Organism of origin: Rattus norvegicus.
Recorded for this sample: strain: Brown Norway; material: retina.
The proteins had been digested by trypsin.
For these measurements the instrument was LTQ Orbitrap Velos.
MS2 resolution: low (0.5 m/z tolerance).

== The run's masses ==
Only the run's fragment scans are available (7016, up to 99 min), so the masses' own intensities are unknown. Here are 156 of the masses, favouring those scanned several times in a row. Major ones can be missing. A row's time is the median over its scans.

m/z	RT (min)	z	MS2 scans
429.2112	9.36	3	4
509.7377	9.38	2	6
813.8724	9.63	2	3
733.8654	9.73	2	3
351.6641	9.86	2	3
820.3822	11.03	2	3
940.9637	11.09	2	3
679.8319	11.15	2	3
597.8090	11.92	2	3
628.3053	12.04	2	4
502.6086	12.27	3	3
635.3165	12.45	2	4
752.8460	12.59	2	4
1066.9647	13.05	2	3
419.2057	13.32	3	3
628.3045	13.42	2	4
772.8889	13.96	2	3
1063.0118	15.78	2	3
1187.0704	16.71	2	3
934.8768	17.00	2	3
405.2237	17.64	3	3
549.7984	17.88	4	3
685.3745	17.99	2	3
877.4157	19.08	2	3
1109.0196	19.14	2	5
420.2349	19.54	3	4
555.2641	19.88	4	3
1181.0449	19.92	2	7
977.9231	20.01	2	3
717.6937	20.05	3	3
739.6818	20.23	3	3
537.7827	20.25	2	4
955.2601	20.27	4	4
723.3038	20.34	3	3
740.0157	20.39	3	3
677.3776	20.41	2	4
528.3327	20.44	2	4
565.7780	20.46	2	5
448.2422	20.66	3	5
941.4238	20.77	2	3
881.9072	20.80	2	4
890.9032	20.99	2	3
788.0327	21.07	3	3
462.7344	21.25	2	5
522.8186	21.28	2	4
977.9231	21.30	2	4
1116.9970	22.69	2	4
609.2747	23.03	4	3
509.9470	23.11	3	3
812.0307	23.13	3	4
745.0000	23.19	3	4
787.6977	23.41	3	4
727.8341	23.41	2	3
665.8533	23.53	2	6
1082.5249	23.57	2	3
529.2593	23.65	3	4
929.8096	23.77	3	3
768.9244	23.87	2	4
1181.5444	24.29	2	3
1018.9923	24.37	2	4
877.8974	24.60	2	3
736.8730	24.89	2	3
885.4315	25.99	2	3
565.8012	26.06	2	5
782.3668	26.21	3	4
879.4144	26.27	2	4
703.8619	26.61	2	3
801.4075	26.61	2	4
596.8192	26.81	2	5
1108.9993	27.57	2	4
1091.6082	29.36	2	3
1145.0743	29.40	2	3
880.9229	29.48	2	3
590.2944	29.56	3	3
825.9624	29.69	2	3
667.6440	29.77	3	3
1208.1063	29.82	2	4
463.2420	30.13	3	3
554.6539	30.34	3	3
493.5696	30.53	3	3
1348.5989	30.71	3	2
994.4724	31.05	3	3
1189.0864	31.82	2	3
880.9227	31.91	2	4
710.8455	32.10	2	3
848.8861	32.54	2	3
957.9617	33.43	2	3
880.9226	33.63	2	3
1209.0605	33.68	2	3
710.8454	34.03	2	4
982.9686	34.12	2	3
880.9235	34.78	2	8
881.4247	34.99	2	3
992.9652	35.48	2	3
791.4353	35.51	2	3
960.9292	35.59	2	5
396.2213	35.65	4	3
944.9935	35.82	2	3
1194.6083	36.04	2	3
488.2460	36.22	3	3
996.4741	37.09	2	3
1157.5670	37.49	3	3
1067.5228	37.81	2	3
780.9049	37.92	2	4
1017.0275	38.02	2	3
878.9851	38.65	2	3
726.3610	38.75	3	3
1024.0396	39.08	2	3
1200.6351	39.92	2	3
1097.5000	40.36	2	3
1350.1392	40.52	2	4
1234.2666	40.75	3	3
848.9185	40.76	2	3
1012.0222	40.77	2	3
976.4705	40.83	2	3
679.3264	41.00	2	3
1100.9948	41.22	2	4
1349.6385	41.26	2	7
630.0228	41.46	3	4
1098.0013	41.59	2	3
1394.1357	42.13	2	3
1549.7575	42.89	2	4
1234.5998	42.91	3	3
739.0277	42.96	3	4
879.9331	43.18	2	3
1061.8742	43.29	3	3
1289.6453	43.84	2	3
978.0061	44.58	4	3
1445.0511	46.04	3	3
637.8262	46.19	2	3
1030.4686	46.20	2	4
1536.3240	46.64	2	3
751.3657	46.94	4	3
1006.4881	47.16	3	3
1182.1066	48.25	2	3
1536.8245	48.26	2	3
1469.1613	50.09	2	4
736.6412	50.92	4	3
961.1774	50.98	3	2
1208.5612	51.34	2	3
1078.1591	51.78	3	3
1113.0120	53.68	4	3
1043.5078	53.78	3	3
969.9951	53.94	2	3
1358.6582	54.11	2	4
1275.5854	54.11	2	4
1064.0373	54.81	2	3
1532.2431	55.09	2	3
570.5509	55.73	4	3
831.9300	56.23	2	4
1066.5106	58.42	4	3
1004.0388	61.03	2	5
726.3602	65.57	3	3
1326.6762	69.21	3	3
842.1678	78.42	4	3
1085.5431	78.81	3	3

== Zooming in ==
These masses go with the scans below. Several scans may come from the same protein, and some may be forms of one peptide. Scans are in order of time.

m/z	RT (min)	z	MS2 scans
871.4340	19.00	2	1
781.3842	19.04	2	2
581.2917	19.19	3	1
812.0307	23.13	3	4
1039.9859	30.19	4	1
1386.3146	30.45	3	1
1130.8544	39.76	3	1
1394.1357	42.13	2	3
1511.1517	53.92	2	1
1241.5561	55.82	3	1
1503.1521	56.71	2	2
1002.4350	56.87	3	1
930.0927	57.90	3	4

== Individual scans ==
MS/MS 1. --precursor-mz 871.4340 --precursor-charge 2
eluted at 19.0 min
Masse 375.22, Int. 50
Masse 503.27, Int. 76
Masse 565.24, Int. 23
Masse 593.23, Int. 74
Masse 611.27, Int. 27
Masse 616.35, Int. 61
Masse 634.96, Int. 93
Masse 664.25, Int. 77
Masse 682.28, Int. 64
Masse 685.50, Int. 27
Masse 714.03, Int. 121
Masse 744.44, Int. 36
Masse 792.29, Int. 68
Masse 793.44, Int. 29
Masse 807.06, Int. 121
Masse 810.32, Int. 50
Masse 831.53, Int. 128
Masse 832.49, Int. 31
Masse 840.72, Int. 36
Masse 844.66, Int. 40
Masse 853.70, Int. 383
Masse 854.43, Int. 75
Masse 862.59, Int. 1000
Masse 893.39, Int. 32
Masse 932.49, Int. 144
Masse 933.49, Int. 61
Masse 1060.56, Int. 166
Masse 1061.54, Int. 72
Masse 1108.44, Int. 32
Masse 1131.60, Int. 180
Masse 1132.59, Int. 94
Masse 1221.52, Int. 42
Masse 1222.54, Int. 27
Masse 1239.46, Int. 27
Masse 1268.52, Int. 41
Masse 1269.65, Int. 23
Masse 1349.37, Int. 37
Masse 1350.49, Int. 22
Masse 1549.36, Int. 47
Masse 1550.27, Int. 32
Candidate sequences: {"EWGTHAQTSQIQSIR": "99%"}
Source protein: Beta-crystallin A3 (Cryba1, P14881)
Marked peaks:
375.22,y3
503.27,y4
593.23,b5-18
611.27,b5
616.35,y5
634.96,y11(2+)
664.25,b6-18
682.28,b6
685.50,y12(2+)
714.03,y13(2+)
744.44,y6
792.29,b7-18
807.06,y14(2+)
810.32,b7
831.53,y7
832.49,y7+i
862.59,p-18(2+)
893.39,b8-18
932.49,y8
933.49,y8+i
1060.56,y9
1061.54,y9+i
1108.44,b10-18
1131.60,y10
1132.59,y10+i
1221.52,b11-18
1239.46,b11
1268.52,y11
1269.65,y11+i

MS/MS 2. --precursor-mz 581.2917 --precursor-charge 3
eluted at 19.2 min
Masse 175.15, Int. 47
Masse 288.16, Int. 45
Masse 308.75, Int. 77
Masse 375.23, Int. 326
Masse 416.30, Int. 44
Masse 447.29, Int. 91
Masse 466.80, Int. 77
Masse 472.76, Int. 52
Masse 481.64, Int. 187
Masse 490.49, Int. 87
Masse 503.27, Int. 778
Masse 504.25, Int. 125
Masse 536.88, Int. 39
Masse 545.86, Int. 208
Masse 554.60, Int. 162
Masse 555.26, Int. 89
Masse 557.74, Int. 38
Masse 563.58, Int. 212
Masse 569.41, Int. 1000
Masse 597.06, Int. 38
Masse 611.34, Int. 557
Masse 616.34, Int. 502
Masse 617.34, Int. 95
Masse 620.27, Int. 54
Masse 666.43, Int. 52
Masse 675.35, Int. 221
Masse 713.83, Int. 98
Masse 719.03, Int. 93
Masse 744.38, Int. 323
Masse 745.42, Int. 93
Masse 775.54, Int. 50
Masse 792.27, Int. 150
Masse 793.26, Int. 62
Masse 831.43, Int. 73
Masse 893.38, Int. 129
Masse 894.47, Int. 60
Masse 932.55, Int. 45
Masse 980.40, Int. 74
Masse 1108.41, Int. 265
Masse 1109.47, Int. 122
Same neutral mass as scan 1, at another charge and at about the same time. Recurring here: that scan's y3, y4, y5, y6, y7, y8 and y13(2+).
Candidate sequences: {"EWGTHAQTSQIQSIR": "99%"}
Source protein: Beta-crystallin A3 (Cryba1, P14881)
Marked peaks:
175.15,y1
308.75,y5(2+)
375.23,y3
416.30,y7(2+)
447.29,b8-18(2+)
466.80,y8(2+)
503.27,y4
504.25,y4+i
563.58,b10(2+)
611.34,b5 or b11-18(2+)
616.34,y5
617.34,y5+i
620.27,b11(2+)
675.35,b12-18(2+)
713.83,y13(2+)
719.03,b13-18(2+)
744.38,y6
745.42,y6+i
775.54,b14-18(2+)
792.27,b7-18
831.43,y7
893.38,b8-18
894.47,b8-18+i
932.55,y8
980.40,b9-18
1108.41,b10-18
1109.47,b10-18+i

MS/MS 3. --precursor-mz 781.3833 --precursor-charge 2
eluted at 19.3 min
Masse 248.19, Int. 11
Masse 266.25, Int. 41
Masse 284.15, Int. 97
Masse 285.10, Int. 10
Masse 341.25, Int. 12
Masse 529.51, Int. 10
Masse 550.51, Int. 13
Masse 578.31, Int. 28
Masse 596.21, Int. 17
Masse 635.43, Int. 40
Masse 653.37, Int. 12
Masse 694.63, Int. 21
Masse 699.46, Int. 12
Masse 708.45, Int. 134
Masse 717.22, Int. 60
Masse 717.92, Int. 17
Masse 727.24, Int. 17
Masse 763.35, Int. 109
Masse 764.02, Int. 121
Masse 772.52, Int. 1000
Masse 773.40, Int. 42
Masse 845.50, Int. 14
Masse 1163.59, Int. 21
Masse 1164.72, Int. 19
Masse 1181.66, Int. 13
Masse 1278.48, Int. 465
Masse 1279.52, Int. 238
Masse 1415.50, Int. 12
Candidate sequences: {"LMSFRPIC[+57.0215]SAN[+0.9840]HK": "80%", "another sequence or form": "20%"}
Source protein: Beta-crystallin A3 (Cryba1, P14881), if the peptide is right
Marked peaks:
266.25,y2-18
284.15,y2
635.43,b5
708.45,b12(2+)
717.22,y6
772.52,p-18(2+)
845.50,b7
1163.59,b10
1164.72,b10+i
1278.48,b11
1279.52,b11+i

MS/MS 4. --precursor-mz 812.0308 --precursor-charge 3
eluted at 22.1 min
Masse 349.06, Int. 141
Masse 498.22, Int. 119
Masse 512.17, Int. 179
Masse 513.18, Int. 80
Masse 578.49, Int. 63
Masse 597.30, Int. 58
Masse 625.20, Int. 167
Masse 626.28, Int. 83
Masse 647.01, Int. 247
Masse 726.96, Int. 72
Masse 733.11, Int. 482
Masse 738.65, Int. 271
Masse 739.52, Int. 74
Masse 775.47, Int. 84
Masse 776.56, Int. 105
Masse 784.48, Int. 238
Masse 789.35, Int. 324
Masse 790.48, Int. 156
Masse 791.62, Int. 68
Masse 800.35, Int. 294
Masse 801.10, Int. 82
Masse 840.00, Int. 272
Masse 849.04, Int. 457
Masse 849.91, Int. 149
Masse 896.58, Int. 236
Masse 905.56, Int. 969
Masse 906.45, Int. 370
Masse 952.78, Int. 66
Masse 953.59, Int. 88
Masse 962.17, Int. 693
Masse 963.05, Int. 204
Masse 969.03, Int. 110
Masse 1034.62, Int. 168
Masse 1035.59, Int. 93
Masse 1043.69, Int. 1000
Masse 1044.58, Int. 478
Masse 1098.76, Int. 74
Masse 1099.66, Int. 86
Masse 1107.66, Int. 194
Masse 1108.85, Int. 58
Candidate sequences: {"GYQYILEC[+57.0215]DHHGGDYKHWR": "99%"}
Source protein: Beta-crystallin A3 (Cryba1, P14881)
Marked peaks:
349.06,b3
498.22,y3
512.17,b4
513.18,b4+i
578.49,y9(2+)
597.30,a5
625.20,b5
626.28,y4
647.01,y10(2+)
738.65,y17(3+)
775.47,y12-18(2+)
784.48,y12(2+)
789.35,y5
790.48,y5+i
840.00,y13-18(2+)
849.04,y13(2+)
896.58,y14-18(2+) or b15-17(2+)
905.56,y14(2+)
962.17,y15(2+)
969.03,b16(2+)
1034.62,y16-18(2+)
1043.69,y16(2+)
1107.66,y17(2+)

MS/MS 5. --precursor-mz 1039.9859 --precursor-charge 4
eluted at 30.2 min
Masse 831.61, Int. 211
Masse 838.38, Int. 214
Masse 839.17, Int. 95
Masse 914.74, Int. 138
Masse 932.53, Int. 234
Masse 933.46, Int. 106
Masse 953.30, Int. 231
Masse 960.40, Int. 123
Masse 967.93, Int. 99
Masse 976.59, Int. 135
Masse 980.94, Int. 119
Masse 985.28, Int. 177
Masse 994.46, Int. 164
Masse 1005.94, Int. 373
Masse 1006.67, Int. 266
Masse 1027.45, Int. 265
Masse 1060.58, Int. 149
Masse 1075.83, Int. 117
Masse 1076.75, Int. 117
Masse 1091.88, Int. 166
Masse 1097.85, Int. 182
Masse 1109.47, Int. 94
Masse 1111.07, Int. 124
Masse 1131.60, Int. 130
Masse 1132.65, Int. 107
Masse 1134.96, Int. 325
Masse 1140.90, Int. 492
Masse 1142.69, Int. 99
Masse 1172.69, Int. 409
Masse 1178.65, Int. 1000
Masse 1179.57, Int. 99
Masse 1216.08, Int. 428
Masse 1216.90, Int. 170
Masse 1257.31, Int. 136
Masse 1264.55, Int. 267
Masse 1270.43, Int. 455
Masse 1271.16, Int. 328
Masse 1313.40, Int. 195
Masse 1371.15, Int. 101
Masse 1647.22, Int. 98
Relative to scan 1, the neutral mass is about 2415.06 Da heavier. The peaks in common include that scan's y7, y8, y9 and y10.
Candidate sequences: {"GYQYILEC[+57.0215]DHHGGDYKHWREWGTHAQTSQIQSIR": "90%"}
Source protein: Beta-crystallin A3 (Cryba1, P14881)
Marked peaks:
831.61,y7
838.38,y20(3+)
932.53,y8
933.46,y8+i
1005.94,y25(3+)
1027.45,b8
1060.58,y9
1097.85,y27(3+)
1111.07,y18(2+)
1131.60,y10
1132.65,y10+i
1140.90,y28(3+)
1142.69,b9
1178.65,y29(3+)
1216.08,y30(3+)
1270.43,y31(3+)
1371.15,y23(2+)

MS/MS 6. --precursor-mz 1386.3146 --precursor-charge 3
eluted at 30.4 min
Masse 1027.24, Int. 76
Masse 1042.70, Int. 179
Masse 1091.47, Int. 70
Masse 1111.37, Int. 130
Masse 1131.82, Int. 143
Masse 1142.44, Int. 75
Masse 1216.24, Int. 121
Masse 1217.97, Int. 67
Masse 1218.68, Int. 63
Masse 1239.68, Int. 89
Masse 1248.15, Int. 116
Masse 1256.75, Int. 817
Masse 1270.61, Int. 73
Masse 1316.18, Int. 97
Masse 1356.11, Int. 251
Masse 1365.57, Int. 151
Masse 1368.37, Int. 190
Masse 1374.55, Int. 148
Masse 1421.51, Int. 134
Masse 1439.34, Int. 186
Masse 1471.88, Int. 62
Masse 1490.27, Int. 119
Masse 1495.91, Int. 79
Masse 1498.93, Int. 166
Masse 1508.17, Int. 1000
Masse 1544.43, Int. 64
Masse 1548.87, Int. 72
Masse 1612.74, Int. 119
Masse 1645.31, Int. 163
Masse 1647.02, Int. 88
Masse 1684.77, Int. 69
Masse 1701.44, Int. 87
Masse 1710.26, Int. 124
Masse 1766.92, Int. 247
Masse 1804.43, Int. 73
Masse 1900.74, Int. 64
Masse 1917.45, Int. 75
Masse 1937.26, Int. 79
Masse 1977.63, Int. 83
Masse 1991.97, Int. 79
Same neutral mass as scan 5, at another charge and at about the same time. The peaks in common include scan 5's b8, b9, y18(2+) and y30(3+).
Candidate sequences: {"GYQYILEC[+57.0215]DHHGGDYKHWREWGTHAQTSQIQSIR": "90%"}
Source protein: Beta-crystallin A3 (Cryba1, P14881)
Marked peaks:
1027.24,b8
1042.70,y17(2+)
1111.37,y18(2+)
1142.44,b9
1216.24,y30(3+)
1256.75,y20(2+)
1508.17,y25(2+)
1612.74,y14
1701.44,y28-18(2+)
1710.26,y28(2+)
1766.92,y29(2+)
1991.97,b33(2+)

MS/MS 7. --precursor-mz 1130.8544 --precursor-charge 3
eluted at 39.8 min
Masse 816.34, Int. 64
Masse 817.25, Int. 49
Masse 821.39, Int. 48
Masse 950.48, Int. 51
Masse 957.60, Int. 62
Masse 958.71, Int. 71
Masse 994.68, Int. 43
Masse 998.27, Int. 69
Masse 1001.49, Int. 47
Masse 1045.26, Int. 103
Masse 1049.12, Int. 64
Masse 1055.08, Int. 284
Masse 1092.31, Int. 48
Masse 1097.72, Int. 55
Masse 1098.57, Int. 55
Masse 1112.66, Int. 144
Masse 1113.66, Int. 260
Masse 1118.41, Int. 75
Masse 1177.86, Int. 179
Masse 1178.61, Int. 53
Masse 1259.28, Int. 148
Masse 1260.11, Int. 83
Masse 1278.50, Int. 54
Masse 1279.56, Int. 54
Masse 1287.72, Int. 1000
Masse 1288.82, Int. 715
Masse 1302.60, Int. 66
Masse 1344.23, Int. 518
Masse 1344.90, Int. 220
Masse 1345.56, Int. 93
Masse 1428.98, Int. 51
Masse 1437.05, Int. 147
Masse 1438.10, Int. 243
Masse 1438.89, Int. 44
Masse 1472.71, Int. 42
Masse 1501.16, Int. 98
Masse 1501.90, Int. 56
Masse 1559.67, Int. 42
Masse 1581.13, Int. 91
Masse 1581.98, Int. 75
Candidate sequences: {"VEC[+57.0215]GAWIGYEHTSFC[+57.0215]GQQFILERGEYPR at M+1": "90%"}
Source protein: Beta-crystallin A3 (Cryba1, P14881)
Marked peaks:
816.34,b7
950.48,y15(2+)
1177.86,y19(2+)
1259.28,y20(2+)
1279.56,y10
1287.72,y21(2+)
1302.60,b11
1344.23,y22(2+)
1437.05,y23(2+)
1501.16,y25(2+)
1559.67,b26(2+)
1581.13,y26(2+)

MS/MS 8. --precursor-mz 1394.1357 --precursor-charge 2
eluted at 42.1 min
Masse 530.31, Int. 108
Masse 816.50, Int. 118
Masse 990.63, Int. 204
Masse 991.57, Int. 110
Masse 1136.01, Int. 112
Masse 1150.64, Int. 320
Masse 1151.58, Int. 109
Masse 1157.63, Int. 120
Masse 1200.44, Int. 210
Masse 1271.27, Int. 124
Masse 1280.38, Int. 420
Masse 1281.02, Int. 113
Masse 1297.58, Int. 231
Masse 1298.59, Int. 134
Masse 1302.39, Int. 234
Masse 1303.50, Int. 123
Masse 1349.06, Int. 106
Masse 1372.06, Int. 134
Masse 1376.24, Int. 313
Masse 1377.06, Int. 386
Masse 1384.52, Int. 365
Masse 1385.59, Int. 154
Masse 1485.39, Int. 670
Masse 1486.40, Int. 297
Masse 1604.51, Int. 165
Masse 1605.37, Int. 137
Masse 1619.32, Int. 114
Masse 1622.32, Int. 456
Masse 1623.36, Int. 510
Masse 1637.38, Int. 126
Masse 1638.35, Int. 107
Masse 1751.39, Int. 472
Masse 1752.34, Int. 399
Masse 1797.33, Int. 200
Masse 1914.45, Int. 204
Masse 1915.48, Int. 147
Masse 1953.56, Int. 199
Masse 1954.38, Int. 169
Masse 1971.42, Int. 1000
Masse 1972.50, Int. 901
Candidate sequences: {"VEC[+57.0215]GAWIGYEHTSFC[+57.0215]GQQFILER": "99%"}
Source protein: Beta-crystallin A3 (Cryba1, P14881)
Marked peaks:
530.31,y4
1136.01,y18(2+)
1280.38,y21(2+) or y10-17
1297.58,y10
1298.59,y10+i
1302.39,b11
1303.50,b11+i
1384.52,y11
1385.59,y11+i
1485.39,y12
1486.40,y12+i
1604.51,y13-18
1605.37,y13-18+i
1619.32,b14-18
1622.32,y13
1623.36,y13+i
1637.38,b14
1638.35,b14+i
1751.39,y14
1752.34,y14+i
1797.33,b15
1914.45,y15
1915.48,y15+i
1953.56,y16-18
1954.38,y16-18+i
1971.42,y16
1972.50,y16+i

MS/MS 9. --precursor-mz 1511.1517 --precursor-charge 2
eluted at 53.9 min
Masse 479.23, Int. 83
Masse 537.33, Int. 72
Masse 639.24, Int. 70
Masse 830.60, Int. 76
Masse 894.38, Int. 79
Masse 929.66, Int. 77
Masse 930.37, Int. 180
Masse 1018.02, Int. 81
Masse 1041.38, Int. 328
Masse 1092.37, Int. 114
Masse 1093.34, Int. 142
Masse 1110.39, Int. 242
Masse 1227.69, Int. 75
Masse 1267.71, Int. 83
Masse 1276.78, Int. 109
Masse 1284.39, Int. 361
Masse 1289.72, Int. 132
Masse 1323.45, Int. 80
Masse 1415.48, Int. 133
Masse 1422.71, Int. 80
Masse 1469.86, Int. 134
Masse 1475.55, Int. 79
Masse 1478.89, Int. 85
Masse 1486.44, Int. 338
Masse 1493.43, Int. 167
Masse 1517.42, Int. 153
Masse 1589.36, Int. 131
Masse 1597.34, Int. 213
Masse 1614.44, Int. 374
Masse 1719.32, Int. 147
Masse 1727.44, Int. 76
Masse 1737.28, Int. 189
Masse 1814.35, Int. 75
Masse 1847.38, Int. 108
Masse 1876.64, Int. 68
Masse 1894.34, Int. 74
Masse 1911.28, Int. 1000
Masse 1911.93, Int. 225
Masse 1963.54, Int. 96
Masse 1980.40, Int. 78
Candidate sequences: {"QWEIC[+57.0215]DDYPSLQAMGWFNNEVGSM[+15.9949]K": "99%"}
Source protein: Beta-crystallin A3 (Cryba1, P14881)
Marked peaks:
537.33,y5
894.38,y8
930.37,b7-17
1041.38,y9
1092.37,b8-18
1093.34,b8-17
1110.39,b8
1227.69,y10
1284.39,y11
1289.72,y22(2+)
1415.48,y12
1486.44,y13
1517.42,b12-18
1589.36,b13-17
1614.44,y14
1727.44,y15
1911.93,y17
1963.54,b16-17

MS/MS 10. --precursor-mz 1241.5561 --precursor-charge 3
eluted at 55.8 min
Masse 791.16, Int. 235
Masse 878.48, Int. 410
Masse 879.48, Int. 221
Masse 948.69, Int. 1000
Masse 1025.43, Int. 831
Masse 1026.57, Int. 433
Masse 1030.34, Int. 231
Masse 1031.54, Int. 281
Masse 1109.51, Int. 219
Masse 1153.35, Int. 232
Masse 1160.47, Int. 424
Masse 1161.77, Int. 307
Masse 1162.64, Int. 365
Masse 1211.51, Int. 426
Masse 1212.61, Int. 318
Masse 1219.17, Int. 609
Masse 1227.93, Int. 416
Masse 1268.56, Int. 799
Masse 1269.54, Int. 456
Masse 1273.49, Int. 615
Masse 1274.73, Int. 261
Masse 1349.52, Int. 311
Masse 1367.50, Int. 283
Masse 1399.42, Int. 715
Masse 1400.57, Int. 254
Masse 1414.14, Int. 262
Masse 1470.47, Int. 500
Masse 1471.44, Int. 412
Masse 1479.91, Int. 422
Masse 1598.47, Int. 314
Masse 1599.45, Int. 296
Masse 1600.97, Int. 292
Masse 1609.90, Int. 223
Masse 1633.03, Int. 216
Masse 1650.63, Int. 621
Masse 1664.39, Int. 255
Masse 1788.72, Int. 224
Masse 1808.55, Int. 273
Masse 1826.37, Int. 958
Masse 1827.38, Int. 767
Candidate sequences: {"ENFIGRQWEIC[+57.0215]DDYPSLQAMGWFNNEVGSMK at M+1": "98%"}
Source protein: Beta-crystallin A3 (Cryba1, P14881)
Marked peaks:
878.48,y8
879.48,y8+i
948.69,y17(2+)
1025.43,y9
1026.57,y9+i
1030.34,y18(2+)
1031.54,b8
1153.35,b19-18(2+) or b19-17(2+)
1160.47,b9
1161.77,b19(2+)
1211.51,y10
1212.61,y10+i
1227.93,b20(2+)
1268.56,y11
1269.54,y11+i
1273.49,b10
1349.52,b22(2+)
1399.42,y12
1400.57,y12+i
1470.47,y13
1471.44,y13+i
1479.91,b24(2+)
1598.47,y14
1599.45,y14+i
1600.97,b26(2+) or y27-18(2+)
1609.90,y27(2+)
1650.63,b27(2+)
1788.72,b30(2+)
1808.55,b14-18

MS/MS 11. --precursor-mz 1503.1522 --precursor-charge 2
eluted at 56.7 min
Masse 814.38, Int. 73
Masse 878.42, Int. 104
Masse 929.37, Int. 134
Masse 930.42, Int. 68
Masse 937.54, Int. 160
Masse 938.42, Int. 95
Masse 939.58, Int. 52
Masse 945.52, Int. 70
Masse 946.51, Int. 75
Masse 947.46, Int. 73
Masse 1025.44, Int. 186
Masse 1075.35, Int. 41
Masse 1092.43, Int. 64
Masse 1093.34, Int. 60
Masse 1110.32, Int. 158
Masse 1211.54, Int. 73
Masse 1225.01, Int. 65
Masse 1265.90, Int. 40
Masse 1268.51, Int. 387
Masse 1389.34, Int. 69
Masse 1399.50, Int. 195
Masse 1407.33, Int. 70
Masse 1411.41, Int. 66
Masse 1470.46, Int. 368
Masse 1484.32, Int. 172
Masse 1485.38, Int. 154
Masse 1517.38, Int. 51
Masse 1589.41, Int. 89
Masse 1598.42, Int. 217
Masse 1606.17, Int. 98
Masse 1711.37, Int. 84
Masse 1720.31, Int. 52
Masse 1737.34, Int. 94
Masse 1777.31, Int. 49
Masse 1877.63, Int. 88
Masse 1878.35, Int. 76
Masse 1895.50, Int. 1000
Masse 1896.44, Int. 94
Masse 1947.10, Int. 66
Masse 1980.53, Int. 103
Against scan 9, this peptide measures about 16.00 Da lighter. Recurring here: that scan's b8. Shifted by that mass: scan 9's y8 to 878.42, y9 to 1025.44, y10 to 1211.54, y11 to 1268.51, y12 to 1399.50.
Candidate sequences: {"QWEIC[+57.0215]DDYPSLQAMGWFNNEVGSMK": "90%"}
Source protein: Beta-crystallin A3 (Cryba1, P14881)
Marked peaks:
814.38,b6-18
878.42,y8
929.37,b7-18
1025.44,y9
1092.43,b8-18
1110.32,b8
1211.54,y10
1225.01,y21(2+)
1268.51,y11
1389.34,b11-18
1399.50,y12
1407.33,b11
1470.46,y13
1517.38,b12-18
1589.41,b13-17
1598.42,y14
1737.34,b14
1877.63,y17-18
1895.50,y17
1896.44,y17+i
1980.53,b16

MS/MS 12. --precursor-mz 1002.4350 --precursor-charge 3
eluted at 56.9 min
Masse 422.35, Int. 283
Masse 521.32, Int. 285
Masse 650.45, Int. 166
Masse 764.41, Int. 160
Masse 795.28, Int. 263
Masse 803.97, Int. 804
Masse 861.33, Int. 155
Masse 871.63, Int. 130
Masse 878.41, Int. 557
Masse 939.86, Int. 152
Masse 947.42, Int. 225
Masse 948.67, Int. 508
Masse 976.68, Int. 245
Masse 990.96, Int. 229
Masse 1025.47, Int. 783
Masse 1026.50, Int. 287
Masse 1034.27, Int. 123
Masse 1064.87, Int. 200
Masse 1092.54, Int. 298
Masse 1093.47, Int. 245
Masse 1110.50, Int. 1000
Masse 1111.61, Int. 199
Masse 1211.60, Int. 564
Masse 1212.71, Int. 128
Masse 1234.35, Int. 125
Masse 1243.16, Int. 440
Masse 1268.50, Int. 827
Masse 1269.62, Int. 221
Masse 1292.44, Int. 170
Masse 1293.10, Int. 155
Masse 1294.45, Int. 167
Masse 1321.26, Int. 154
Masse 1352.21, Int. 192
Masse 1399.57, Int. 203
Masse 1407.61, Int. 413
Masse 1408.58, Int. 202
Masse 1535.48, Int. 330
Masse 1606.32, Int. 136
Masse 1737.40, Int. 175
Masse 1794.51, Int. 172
Same neutral mass as scan 11, at another charge and at about the same time. Recurring here: that scan's b8, b11, y8, y9, y10, y11 and y12.
Candidate sequences: {"QWEIC[+57.0215]DDYPSLQAMGWFNNEVGSMK": "99%"}
Source protein: Beta-crystallin A3 (Cryba1, P14881)
Marked peaks:
422.35,y4
521.32,y5
650.45,y6
764.41,y7
803.97,b13(2+)
878.41,y8
947.42,b7
948.67,y17(2+)
990.96,b16(2+)
1025.47,y9
1026.50,y9+i
1064.87,b17(2+)
1110.50,b8
1111.61,b8+i
1211.60,y10
1212.71,y10+i
1243.16,b20(2+)
1268.50,y11
1269.62,y11+i
1292.44,b21(2+)
1294.45,b10
1321.26,b22(2+)
1399.57,y12
1407.61,b11
1408.58,b11+i

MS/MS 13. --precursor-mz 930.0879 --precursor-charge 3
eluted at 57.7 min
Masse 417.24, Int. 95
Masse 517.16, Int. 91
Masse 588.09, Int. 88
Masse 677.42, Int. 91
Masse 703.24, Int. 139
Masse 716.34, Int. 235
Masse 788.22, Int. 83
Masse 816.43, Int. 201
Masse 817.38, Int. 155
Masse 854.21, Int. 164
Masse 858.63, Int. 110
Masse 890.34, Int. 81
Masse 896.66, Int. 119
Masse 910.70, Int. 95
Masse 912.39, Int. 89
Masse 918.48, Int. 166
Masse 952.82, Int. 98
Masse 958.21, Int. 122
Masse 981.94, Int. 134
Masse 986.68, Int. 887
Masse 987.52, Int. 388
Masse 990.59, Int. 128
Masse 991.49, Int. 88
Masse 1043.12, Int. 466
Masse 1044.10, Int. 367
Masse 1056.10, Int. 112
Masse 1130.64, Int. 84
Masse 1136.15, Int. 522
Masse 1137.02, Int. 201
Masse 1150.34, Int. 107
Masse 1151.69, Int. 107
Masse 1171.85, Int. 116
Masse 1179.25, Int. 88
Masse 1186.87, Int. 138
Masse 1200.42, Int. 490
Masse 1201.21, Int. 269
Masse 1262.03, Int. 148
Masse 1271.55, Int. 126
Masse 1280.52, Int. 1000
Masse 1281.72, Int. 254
Candidate sequences: {"VEC[+57.0215]GAWIGYEHTSFC[+57.0215]GQQ[+0.9840]FILER": "45%", "VEC[+57.0215]GAWIGYEHTSFC[+57.0215]GQ[+0.9840]QFILER": "40%", "another sequence or form": "15%"}
Source protein: Beta-crystallin A3 (Cryba1, P14881)
Marked peaks for the first candidate:
417.24,y3
517.16,b5
677.42,y5
703.24,b6
816.43,b7
854.21,y21(3+)
890.34,b15-18(2+)
986.68,y16(2+)
1043.12,y17(2+)
1136.15,y18(2+)
1151.69,y9
1186.87,b20(2+)
1200.42,y20(2+)
1280.52,y21(2+)

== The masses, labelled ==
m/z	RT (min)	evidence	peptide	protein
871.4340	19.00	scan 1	EWGTHAQTSQIQSIR	Cryba1
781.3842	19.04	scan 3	LMSFRPIC[+57.0215]SAN[+0.9840]HK (uncertain)	Cryba1, if the peptide is right
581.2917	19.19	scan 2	EWGTHAQTSQIQSIR	Cryba1
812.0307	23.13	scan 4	GYQYILEC[+57.0215]DHHGGDYKHWR	Cryba1
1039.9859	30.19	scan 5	GYQYILEC[+57.0215]DHHGGDYKHWREWGTHAQTSQIQSIR	Cryba1
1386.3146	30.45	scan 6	GYQYILEC[+57.0215]DHHGGDYKHWREWGTHAQTSQIQSIR	Cryba1
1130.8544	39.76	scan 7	VEC[+57.0215]GAWIGYEHTSFC[+57.0215]GQQFILERGEYPR at M+1	Cryba1
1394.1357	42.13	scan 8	VEC[+57.0215]GAWIGYEHTSFC[+57.0215]GQQFILER	Cryba1
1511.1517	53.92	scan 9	QWEIC[+57.0215]DDYPSLQAMGWFNNEVGSM[+15.9949]K	Cryba1
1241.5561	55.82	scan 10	ENFIGRQWEIC[+57.0215]DDYPSLQAMGWFNNEVGSMK at M+1	Cryba1
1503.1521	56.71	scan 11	QWEIC[+57.0215]DDYPSLQAMGWFNNEVGSMK	Cryba1
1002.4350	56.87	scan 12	QWEIC[+57.0215]DDYPSLQAMGWFNNEVGSMK	Cryba1
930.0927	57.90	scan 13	VEC[+57.0215]GAWIGYEHTSFC[+57.0215]GQQ[+0.9840]FILER (site uncertain)	Cryba1

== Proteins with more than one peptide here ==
- Scans 1, 2, 4, 5, 6, 7, 8, 9, 10, 11, 12 and 13: 7 peptides of Beta-crystallin A3 (Cryba1, P14881). These scans cover residues 68-95, 132-162 and 178-211 of its 215 residues. Scan 3 may belong here too.